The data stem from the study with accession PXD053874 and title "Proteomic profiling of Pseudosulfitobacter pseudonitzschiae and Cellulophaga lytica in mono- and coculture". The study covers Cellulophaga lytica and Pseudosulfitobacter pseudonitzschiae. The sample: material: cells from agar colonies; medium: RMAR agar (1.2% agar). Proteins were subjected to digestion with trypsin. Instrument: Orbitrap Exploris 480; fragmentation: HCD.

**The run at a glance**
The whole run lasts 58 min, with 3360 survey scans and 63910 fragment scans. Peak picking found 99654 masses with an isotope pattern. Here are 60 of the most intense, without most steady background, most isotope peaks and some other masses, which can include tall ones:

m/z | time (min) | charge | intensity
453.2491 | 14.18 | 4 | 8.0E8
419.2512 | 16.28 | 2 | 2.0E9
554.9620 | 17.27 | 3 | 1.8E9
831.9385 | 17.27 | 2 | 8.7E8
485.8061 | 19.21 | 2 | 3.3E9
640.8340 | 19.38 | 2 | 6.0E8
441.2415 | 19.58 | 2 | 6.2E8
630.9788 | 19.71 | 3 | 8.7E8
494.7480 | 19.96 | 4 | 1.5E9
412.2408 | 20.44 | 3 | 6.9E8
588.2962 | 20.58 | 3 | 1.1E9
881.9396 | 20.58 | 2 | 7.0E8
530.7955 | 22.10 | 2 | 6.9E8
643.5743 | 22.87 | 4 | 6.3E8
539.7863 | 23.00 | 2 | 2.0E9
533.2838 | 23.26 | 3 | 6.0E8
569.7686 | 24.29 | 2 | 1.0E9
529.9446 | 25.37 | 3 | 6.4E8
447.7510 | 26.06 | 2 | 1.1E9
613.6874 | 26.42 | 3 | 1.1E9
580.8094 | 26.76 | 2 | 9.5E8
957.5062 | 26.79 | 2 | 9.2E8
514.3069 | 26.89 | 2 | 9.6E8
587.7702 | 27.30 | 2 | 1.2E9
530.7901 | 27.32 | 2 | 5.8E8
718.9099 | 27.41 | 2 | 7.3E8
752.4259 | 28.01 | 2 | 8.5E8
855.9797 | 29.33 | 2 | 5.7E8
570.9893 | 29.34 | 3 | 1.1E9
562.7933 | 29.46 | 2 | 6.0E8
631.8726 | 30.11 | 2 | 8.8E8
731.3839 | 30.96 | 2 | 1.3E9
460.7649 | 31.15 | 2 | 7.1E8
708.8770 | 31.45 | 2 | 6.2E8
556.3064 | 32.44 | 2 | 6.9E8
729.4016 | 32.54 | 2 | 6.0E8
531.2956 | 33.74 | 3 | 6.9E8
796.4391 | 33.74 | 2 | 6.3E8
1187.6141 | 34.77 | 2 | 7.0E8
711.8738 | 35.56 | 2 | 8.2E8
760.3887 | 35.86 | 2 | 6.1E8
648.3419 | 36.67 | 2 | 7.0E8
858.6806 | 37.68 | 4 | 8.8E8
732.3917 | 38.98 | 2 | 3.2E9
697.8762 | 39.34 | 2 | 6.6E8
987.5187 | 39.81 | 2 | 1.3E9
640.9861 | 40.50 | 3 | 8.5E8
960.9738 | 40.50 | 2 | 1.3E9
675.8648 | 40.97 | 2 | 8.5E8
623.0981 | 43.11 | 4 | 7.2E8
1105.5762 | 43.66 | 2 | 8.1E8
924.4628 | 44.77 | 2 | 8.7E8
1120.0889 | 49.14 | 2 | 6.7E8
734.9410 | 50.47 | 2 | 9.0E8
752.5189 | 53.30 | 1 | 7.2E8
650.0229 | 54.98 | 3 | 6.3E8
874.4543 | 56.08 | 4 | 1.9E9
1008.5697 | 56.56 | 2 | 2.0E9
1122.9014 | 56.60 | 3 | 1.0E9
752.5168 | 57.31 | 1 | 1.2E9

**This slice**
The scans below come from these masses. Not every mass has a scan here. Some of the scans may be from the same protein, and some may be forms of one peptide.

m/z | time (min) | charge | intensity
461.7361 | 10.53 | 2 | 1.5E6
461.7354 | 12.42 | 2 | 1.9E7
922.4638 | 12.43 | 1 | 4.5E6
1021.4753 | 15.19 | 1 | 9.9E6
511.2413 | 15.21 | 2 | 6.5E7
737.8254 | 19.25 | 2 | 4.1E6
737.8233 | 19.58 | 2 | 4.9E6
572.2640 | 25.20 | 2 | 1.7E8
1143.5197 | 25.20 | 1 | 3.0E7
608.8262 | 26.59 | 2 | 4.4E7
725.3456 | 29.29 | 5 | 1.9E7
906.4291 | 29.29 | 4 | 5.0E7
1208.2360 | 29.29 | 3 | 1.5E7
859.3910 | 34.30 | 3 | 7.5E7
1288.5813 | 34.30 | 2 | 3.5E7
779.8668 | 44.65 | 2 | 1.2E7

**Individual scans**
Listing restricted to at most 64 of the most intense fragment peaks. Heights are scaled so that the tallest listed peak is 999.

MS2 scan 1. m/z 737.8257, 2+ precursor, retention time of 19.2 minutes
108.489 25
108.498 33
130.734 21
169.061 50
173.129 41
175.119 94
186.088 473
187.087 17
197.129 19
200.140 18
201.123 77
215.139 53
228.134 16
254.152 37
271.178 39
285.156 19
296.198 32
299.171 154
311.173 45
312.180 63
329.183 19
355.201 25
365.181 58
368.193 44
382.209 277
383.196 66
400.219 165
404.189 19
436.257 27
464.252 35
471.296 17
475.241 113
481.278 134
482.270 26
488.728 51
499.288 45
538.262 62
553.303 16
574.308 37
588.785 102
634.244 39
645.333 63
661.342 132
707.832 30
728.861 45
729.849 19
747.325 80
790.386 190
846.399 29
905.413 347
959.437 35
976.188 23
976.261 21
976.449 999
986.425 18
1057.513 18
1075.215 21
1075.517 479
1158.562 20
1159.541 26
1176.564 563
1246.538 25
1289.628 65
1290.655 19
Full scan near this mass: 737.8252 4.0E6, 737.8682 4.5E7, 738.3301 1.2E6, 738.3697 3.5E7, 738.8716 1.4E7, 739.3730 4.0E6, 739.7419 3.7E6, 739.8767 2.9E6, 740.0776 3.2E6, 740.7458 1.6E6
Top hit: DIDGNNVIDDNDR
Confidence in the match: good, 90%
Not ruled out: n/a
From: TonB-dependent receptor plug (Celly_2491, F0RI27)
Identified fragments:
175.119 → y1
201.123 → a2
404.189 → y3
634.244 → y5
747.325 → y6
846.399 → y7
1246.538 → y11
Likely co-fragmented peptide: ANITVADESVYHR/2 at m/z 737.87, with b2 186.088, b3 299.171, y2 312.180, b4 400.219, y3 475.241, b5 499.288, y4 574.308, y5 661.342, y6 790.386, y7 905.413, y8 976.449, y9 1075.517, y10 1176.564

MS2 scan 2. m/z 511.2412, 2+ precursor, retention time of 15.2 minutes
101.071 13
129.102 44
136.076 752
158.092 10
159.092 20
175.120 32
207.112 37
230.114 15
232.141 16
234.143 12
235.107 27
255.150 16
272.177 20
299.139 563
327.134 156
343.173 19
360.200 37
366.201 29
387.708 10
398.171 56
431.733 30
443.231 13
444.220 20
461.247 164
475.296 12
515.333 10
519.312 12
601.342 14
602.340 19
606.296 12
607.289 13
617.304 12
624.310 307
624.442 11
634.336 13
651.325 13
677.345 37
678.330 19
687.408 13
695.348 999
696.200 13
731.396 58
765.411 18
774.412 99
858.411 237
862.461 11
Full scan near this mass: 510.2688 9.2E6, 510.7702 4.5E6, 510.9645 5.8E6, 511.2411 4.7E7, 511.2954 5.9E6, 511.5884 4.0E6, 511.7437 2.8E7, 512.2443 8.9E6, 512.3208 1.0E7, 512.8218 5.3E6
Top hit: YYAYTQGR
Confidence in the match: firm, 99%
Not ruled out: n/a
From: TonB-dependent receptor plug (Celly_2491, F0RI27)
Identified fragments:
101.071 → immonium Q
136.076 → immonium Y
158.092 → y1-NH3
175.120 → y1
207.112 → int. YA-CO
230.114 → int. TQ
232.141 → y2
235.107 → int. YA
299.139 → a2
327.134 → b2
343.173 → y3-NH3
360.200 → y3
398.171 → b3
444.220 → y4-NH3
461.247 → y4
606.296 → y5-H2O
607.289 → y5-NH3
624.310 → y5
695.348 → y6
858.411 → y7

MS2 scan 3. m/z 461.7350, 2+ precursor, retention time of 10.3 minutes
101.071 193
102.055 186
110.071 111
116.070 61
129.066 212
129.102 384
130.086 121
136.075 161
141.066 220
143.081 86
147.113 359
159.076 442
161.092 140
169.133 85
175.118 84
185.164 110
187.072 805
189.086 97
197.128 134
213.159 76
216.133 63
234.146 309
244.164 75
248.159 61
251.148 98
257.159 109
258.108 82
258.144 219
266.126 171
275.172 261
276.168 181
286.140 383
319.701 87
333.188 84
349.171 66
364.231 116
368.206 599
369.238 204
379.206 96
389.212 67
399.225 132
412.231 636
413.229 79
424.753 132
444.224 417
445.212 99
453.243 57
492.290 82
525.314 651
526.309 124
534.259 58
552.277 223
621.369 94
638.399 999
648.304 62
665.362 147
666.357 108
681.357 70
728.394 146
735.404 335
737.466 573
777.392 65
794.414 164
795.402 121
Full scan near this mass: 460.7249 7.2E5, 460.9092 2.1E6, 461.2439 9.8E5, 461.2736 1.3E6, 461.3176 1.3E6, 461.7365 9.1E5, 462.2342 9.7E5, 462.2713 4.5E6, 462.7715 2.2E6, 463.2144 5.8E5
Top hit: GAEIYNGAK
Confidence in the match: firm, 99%
Not ruled out: n/a
From: TonB-dependent receptor plug (Celly_2491, F0RI27)
Identified fragments:
101.071 → a2
102.055 → immonium E
129.066 → b2
129.102 → y1-H2O
130.086 → y1-NH3
136.075 → immonium Y
147.113 → y1
257.159 → y3-H2O
258.108 → b3
258.144 → y3-NH3
275.172 → y3
333.188 → y6^2
389.212 → y4
534.259 → b5
552.277 → y5
648.304 → b6
665.362 → y6
777.392 → y7-NH3
794.414 → y7
Likely co-fragmented peptide: GEVLIHQK/2 at m/z 462.27, with b2 187.072, b3 286.140, b4 399.225, y3 412.231, y4 525.314, y5 638.399, y6 737.466

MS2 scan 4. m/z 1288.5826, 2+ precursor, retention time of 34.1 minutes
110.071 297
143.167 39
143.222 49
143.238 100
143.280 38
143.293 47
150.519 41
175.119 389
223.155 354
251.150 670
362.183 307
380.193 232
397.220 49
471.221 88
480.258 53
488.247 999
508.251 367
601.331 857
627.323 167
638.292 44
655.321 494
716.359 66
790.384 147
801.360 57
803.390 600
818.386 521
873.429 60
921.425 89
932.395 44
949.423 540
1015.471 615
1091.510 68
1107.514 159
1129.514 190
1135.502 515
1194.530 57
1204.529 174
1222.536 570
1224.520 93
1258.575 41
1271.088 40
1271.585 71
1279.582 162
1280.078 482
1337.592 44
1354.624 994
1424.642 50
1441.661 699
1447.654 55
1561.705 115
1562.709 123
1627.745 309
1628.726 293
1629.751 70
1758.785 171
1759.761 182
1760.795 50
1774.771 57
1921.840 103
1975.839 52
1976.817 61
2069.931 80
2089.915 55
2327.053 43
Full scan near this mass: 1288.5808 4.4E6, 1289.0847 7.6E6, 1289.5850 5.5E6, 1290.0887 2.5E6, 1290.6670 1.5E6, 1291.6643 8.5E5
Top hit: HLEQFYMWSPQNPDSDIPTDR
Confidence in the match: firm, 99%
Not ruled out: n/a
From: TonB-dependent receptor plug (Celly_2491, F0RI27)
Identified fragments:
110.071 → immonium H
175.119 → y1
223.155 → a2
251.150 → b2
362.183 → b3-H2O
380.193 → b3
471.221 → y4-NH3
480.258 → a4
488.247 → y4
508.251 → b4
601.331 → y5
627.323 → a5
638.292 → b5-NH3
655.321 → b5
716.359 → y6
790.384 → a6
801.360 → b6-NH3
803.390 → y7
818.386 → b6
921.425 → a7
932.395 → b7-NH3
949.423 → b7
1015.471 → y9
1107.514 → a8
1129.514 → y10
1135.502 → b8
1204.529 → b9-H2O
1222.536 → b9
1279.582 → precursor-H2O^2
1280.078 → precursor-NH3^2
1337.592 → y12-NH3
1354.624 → y12
1424.642 → y13-NH3
1441.661 → y13
1447.654 → b11
1561.705 → b12
1562.709 → b12 M+1
1627.745 → y14
1758.785 → y15
1921.840 → y16
1975.839 → b16

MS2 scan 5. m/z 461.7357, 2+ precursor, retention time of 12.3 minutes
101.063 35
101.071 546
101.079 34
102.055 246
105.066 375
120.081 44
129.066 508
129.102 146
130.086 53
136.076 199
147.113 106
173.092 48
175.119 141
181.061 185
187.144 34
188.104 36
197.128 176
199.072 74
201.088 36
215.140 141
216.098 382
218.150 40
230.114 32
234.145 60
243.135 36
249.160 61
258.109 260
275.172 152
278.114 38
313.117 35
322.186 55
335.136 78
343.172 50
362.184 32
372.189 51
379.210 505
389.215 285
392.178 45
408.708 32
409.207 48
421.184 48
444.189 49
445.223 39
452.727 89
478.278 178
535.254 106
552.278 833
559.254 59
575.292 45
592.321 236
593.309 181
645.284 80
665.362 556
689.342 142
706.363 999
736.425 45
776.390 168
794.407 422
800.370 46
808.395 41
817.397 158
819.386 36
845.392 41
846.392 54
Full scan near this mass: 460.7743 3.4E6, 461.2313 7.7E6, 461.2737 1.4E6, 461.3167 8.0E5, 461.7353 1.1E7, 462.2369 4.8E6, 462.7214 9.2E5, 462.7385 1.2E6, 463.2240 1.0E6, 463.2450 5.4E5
Same precursor as scan 3, but 2 min later. Recurring here: that scan's b2, b3, y1, y3, y4, y5, y6 and y7.
Top hit: GAEIYNGAK
Confidence in the match: firm, 99%
Not ruled out: n/a
From: TonB-dependent receptor plug (Celly_2491, F0RI27)
Identified fragments:
101.071 → a2
102.055 → immonium E
129.066 → b2
129.102 → y1-H2O
130.086 → y1-NH3
136.076 → immonium Y
147.113 → y1
173.092 → int. AE-CO
201.088 → int. AE
215.140 → int. EI-CO
218.150 → y2
230.114 → a3
243.135 → int. EI
258.109 → b3
275.172 → y3
278.114 → int. YN
335.136 → int. YNG
372.189 → y4-NH3
389.215 → y4
452.727 → precursor-H2O^2
535.254 → y5-NH3
552.278 → y5
665.362 → y6
776.390 → y7-H2O
794.407 → y7
Likely co-fragmented peptide: SQNNVGFR/2 at m/z 461.23, with y1 175.119, b2 216.098, y2 322.186, y3 379.210, y4 478.278, y5 592.321, y6 706.363

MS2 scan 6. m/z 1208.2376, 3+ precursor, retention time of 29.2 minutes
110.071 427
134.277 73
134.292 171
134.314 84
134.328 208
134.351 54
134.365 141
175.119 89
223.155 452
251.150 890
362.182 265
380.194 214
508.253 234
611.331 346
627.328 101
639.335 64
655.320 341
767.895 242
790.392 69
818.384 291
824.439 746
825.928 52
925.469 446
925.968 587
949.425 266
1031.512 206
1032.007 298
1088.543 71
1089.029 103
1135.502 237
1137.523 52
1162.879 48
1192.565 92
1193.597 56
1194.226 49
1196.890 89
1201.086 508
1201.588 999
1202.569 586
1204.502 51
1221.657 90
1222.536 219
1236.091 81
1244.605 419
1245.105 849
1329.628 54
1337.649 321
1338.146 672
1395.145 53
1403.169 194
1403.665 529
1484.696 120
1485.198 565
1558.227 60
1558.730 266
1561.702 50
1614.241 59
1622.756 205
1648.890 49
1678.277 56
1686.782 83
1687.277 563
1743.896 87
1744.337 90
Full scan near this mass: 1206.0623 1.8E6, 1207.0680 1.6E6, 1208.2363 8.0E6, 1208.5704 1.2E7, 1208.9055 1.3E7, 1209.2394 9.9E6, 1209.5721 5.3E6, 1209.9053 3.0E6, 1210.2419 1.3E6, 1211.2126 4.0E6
Relative to scan 4, this peptide measures about 1046.54 Da heavier. The peaks in common include scan 4's b4, b5, b6, b7, b8, b9, b12 and y1.
Top hit: HLEQFYMWSPQNPDSDIPTDRQNAIHNNVR
Confidence in the match: firm, 99%
Not ruled out: n/a
From: TonB-dependent receptor plug (Celly_2491, F0RI27)
Identified fragments:
110.071 → immonium H
175.119 → y1
223.155 → a2
251.150 → b2
362.182 → b3-H2O
380.194 → b3
508.253 → b4
611.331 → y10^2
627.328 → a5
639.335 → y5
655.320 → b5
767.895 → y13^2
790.392 → a6
818.384 → b6
824.439 → y14^2
925.469 → y16^2
925.968 → y16^2 M+1
949.425 → b7
1031.512 → y18^2
1032.007 → y18^2 M+1
1135.502 → b8
1192.565 → y21-NH3^2
1201.086 → y21^2
1201.588 → y21^2 M+1
1202.569 → precursor-NH3^3
1221.657 → y10
1222.536 → b9
1236.091 → y22-NH3^2
1244.605 → y22^2
1245.105 → y22^2 M+1
1337.649 → y23^2
1338.146 → y23^2 M+1
1403.169 → y24^2
1403.665 → y24^2 M+1
1484.696 → y25^2
1558.227 → y26^2
1561.702 → b12
1678.277 → y28-NH3^2
1686.782 → y28^2

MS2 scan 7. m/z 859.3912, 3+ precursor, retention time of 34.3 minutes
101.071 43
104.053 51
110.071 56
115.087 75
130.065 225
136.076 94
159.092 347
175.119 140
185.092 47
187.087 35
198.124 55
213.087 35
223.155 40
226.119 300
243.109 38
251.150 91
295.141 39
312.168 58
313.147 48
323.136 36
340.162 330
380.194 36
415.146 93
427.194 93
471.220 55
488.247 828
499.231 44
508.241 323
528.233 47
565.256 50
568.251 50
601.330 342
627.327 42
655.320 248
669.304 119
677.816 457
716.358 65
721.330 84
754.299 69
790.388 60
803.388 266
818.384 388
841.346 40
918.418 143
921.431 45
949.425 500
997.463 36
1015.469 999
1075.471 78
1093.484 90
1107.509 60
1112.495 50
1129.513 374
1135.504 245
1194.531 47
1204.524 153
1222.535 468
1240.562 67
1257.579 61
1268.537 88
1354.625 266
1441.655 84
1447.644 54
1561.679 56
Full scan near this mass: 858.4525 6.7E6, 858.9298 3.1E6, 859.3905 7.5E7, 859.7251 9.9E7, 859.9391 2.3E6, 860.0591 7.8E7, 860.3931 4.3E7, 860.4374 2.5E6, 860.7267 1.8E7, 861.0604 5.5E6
Same neutral mass as scan 4, in a different charge state and at about the same time. The peaks in common include that scan's y4, y5, y6, y7, y9, y10, y12 and y13.
Top hit: HLEQFYMWSPQNPDSDIPTDR
Confidence in the match: firm, 99%
Not ruled out: n/a
From: TonB-dependent receptor plug (Celly_2491, F0RI27)
Identified fragments:
101.071 → immonium Q
104.053 → immonium M
110.071 → immonium H
136.076 → immonium Y
159.092 → immonium W
175.119 → y1
185.092 → int. SP
198.124 → int. PQ-CO
213.087 → int. PD
223.155 → a2
226.119 → int. PQ
243.109 → int. QN
251.150 → b2
340.162 → int. PQN
380.194 → b3
415.146 → int. PDSD
427.194 → int. SPQN
471.220 → y4-NH3
488.247 → y4
499.231 → y9-H2O^2
528.233 → int. PDSDI
565.256 → y10^2
568.251 → b8^2
601.330 → y5
627.327 → a5
655.320 → b5
669.304 → y12-NH3^2
677.816 → y12^2
716.358 → y6
721.330 → y13^2
790.388 → a6
803.388 → y7
818.384 → b6
918.418 → y8
921.431 → a7
949.425 → b7
997.463 → y9-H2O
1015.469 → y9
1093.484 → b18^2
1107.509 → a8
1112.495 → y10-NH3
1129.513 → y10
1135.504 → b8
1204.524 → b9-H2O
1222.535 → b9
1257.579 → y11
1354.625 → y12
1441.655 → y13
1447.644 → b11
1561.679 → b12

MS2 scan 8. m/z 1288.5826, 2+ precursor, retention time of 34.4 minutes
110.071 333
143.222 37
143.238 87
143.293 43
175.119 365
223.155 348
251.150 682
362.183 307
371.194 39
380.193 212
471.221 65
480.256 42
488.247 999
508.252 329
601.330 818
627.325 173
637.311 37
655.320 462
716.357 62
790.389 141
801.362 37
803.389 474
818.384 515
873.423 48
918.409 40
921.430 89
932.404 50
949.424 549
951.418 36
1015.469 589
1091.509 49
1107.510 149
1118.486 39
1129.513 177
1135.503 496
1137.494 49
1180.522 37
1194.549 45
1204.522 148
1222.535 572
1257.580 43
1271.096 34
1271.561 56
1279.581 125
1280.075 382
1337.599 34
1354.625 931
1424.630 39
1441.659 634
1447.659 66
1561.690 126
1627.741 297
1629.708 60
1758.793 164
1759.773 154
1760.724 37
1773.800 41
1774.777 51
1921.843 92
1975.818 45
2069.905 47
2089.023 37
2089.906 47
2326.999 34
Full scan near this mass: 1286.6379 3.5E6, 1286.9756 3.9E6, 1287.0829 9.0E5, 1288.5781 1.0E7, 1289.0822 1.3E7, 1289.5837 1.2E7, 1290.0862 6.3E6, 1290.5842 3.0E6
The same precursor as scan 4 and at about the same time. The peaks in common include that scan's y6, y7, y9, y10, y12, y13, y14 and y16.
Top hit: HLEQFYMWSPQNPDSDIPTDR
Confidence in the match: firm, 99%
Not ruled out: n/a
From: TonB-dependent receptor plug (Celly_2491, F0RI27)
Identified fragments:
110.071 → immonium H
175.119 → y1
223.155 → a2
251.150 → b2
362.183 → b3-H2O
371.194 → int. LEQ
380.193 → b3
471.221 → y4-NH3
480.256 → a4
488.247 → y4
508.252 → b4
601.330 → y5
627.325 → a5
637.311 → b5-H2O
655.320 → b5
716.357 → y6
790.389 → a6
801.362 → b6-NH3
803.389 → y7
818.384 → b6
918.409 → y8
921.430 → a7
932.404 → b7-NH3
949.424 → b7
1015.469 → y9
1107.510 → a8
1118.486 → b8-NH3
1129.513 → y10
1135.503 → b8
1204.522 → b9-H2O
1222.535 → b9
1257.580 → y11
1279.581 → precursor-H2O^2
1280.075 → precursor-NH3^2
1337.599 → y12-NH3
1354.625 → y12
1424.630 → y13-NH3
1441.659 → y13
1447.659 → b11
1561.690 → b12
1627.741 → y14
1921.843 → y16
1975.818 → b16

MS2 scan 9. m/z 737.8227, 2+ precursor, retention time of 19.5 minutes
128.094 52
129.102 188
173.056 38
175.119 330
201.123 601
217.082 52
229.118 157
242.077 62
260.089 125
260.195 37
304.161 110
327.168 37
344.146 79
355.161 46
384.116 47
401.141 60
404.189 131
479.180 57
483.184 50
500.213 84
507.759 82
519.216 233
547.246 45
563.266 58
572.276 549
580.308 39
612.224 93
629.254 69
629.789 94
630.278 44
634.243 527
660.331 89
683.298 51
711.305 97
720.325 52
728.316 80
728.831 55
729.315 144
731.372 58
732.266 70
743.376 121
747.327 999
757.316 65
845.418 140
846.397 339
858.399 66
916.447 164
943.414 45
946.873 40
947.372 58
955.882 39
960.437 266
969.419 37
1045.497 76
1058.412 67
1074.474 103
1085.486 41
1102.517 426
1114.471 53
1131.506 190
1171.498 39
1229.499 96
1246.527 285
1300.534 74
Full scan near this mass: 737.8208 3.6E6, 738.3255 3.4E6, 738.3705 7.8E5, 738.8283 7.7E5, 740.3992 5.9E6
The same precursor as scan 1 and at about the same time. The peaks in common include scan 1's y1, y3, y5, y6, y7 and y11.
Top hit: DIDGNNVIDDNDR
Confidence in the match: firm, 99%
Not ruled out: n/a
From: TonB-dependent receptor plug (Celly_2491, F0RI27)
Identified fragments:
173.056 → int. DG
175.119 → y1
201.123 → a2
229.118 → b2
344.146 → b3
401.141 → int. DGNN
404.189 → y3
519.216 → y4
612.224 → b6-NH3
629.254 → b6
634.243 → y5
728.316 → b7
729.315 → precursor-NH3^2
747.327 → y6
846.397 → y7
943.414 → y8-NH3
960.437 → y8
1074.474 → y9
1114.471 → y10-NH3
1131.506 → y10
1229.499 → y11-NH3
1246.527 → y11
1300.534 → b12

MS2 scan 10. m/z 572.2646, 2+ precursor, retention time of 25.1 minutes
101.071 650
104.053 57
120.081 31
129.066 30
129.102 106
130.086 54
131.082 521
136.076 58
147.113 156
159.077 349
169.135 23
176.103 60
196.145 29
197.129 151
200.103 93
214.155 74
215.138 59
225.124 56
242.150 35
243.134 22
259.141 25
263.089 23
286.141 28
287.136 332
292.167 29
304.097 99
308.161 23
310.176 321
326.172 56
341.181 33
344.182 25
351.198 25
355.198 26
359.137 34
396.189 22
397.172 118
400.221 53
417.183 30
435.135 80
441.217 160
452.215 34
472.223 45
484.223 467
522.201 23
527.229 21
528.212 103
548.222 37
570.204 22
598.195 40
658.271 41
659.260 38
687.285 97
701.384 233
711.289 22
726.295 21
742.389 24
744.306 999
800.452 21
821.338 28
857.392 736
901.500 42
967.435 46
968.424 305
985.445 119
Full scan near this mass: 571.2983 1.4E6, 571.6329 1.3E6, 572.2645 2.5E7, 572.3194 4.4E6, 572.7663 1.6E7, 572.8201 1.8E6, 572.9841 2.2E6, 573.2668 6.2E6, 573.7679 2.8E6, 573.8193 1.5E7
Top hit: SAQLGDMMYK
Confidence in the match: firm, 99%
Not ruled out: n/a
From: TonB-dependent receptor plug (Celly_2491, F0RI27)
Identified fragments:
101.071 → immonium Q
104.053 → immonium M
129.102 → y1-H2O
130.086 → y1-NH3
131.082 → a2
136.076 → immonium Y
147.113 → y1
159.077 → b2
200.103 → int. AQ
214.155 → int. QL-CO
242.150 → int. QL
259.141 → a3
263.089 → int. MM
286.141 → int. LGD
287.136 → b3
292.167 → y2-H2O
304.097 → int. GDM
310.176 → y2
400.221 → b4
417.183 → int. LGDM
435.135 → int. GDMM
441.217 → y3
484.223 → y8-H2O^2
687.285 → y5
726.295 → y6-H2O
744.306 → y6
857.392 → y7
967.435 → y8-H2O
968.424 → y8-NH3
985.445 → y8
Likely co-fragmented peptide: EITVPLSAEGK/2 at m/z 572.32, with b2 243.134, b3 344.182, y7 701.384, y8 800.452, y9 901.500

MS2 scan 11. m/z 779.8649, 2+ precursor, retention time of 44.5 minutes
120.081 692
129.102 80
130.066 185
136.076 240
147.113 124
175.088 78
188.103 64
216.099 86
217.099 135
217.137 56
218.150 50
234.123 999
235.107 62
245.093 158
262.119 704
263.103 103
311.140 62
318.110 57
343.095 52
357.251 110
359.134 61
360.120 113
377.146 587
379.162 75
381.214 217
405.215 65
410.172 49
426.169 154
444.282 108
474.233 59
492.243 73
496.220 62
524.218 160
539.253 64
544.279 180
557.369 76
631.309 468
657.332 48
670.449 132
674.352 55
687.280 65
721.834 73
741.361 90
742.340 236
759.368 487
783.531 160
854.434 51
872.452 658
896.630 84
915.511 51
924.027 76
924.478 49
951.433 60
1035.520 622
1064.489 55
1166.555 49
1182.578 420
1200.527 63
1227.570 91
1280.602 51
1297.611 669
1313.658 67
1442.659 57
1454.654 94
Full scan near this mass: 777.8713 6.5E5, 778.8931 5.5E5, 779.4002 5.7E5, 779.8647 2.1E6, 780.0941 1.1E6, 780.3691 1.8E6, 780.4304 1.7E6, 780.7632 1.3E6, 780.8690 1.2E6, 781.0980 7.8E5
Top hit: NFDFYIQSYFSK
Confidence in the match: firm, 99%
Not ruled out: n/a
From: TonB-dependent receptor plug (Celly_2491, F0RI27)
Identified fragments:
120.081 → immonium F
129.102 → y1-H2O
136.076 → immonium Y
147.113 → y1
188.103 → int. QS-CO
216.099 → int. QS
217.099 → int. FS-H2O
234.123 → a2
235.107 → int. FS
245.093 → b2-NH3
262.119 → b2
263.103 → int. FD
311.140 → int. FY
359.134 → b3-H2O
360.120 → b3-NH3
377.146 → b3
379.162 → int. QSY
381.214 → y3
405.215 → int. YIQ
410.172 → int. FDF
426.169 → int. DFY
492.243 → int. YIQS
496.220 → a4
524.218 → b4
539.253 → int. DFYI
544.279 → y4
631.309 → y5
687.280 → b5
741.361 → y6-H2O
742.340 → y6-NH3
759.368 → y6
854.434 → y7-H2O
872.452 → y7
1035.520 → y8
1182.578 → y9
1297.611 → y10

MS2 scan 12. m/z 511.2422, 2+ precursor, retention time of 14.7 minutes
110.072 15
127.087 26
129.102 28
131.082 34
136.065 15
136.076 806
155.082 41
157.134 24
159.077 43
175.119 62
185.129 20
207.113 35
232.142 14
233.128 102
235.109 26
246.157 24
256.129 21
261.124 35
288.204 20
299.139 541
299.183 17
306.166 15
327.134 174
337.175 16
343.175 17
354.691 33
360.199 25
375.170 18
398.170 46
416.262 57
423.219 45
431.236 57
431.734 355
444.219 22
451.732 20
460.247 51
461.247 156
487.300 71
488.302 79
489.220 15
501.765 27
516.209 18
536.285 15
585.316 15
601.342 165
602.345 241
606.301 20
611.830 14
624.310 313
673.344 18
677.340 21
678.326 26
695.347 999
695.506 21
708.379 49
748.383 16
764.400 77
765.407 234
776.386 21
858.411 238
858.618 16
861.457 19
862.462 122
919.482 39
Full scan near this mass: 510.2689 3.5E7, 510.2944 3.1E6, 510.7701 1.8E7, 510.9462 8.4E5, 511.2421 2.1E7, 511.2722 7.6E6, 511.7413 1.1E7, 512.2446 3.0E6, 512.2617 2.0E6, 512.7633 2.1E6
Same precursor as scan 2. Shared peaks include scan 2's b3, y1, y2, y3, y4, y5, y6 and y7.
Top hit: YYAYTQGR
Confidence in the match: firm, 99%
Not ruled out: n/a
From: TonB-dependent receptor plug (Celly_2491, F0RI27)
Identified fragments:
136.076 → immonium Y
175.119 → y1
207.113 → int. YA-CO
232.142 → y2
235.109 → int. YA
299.139 → a2
327.134 → b2
343.175 → y3-NH3
360.199 → y3
398.170 → b3
444.219 → y4-NH3
461.247 → y4
606.301 → y5-H2O
624.310 → y5
677.340 → y6-H2O
678.326 → y6-NH3
695.347 → y6
858.411 → y7
Likely co-fragmented peptide: TGPYNAQIR/2 at m/z 510.27, with b2 159.077, b3 256.129, y2 288.204, y3 416.262, y4 487.300, y5 601.342, y6 764.400, y7 861.457

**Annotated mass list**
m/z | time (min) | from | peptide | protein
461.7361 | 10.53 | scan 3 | GAEIYNGAK | TonB-dependent receptor plug (F0RI27)
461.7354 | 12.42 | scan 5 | GAEIYNGAK | TonB-dependent receptor plug (F0RI27)
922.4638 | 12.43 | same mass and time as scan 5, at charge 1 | GAEIYNGAK | TonB-dependent receptor plug (F0RI27)
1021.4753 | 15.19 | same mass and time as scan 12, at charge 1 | YYAYTQGR | TonB-dependent receptor plug (F0RI27)
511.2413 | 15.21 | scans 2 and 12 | YYAYTQGR | TonB-dependent receptor plug (F0RI27)
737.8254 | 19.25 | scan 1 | DIDGNNVIDDNDR | TonB-dependent receptor plug (F0RI27)
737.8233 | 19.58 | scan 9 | DIDGNNVIDDNDR | TonB-dependent receptor plug (F0RI27)
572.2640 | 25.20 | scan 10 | SAQLGDMMYK | TonB-dependent receptor plug (F0RI27)
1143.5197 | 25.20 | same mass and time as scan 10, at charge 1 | SAQLGDMMYK | TonB-dependent receptor plug (F0RI27)
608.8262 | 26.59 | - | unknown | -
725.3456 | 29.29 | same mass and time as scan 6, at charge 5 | HLEQFYMWSPQNPDSDIPTDRQNAIHNNVR | TonB-dependent receptor plug (F0RI27)
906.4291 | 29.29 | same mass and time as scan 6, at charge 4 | HLEQFYMWSPQNPDSDIPTDRQNAIHNNVR | TonB-dependent receptor plug (F0RI27)
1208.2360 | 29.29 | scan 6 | HLEQFYMWSPQNPDSDIPTDRQNAIHNNVR | TonB-dependent receptor plug (F0RI27)
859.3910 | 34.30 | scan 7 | HLEQFYMWSPQNPDSDIPTDR | TonB-dependent receptor plug (F0RI27)
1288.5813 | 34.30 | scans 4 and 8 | HLEQFYMWSPQNPDSDIPTDR | TonB-dependent receptor plug (F0RI27)
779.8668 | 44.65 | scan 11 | NFDFYIQSYFSK | TonB-dependent receptor plug (F0RI27)

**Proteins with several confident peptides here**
- Scans 1, 2, 3, 4, 5, 6, 7, 8, 9, 10, 11 and 12: 7 peptides of TonB-dependent receptor plug (Celly_2491, F0RI27). These scans cover residues 839-861 and 883-941 of its 1027 residues.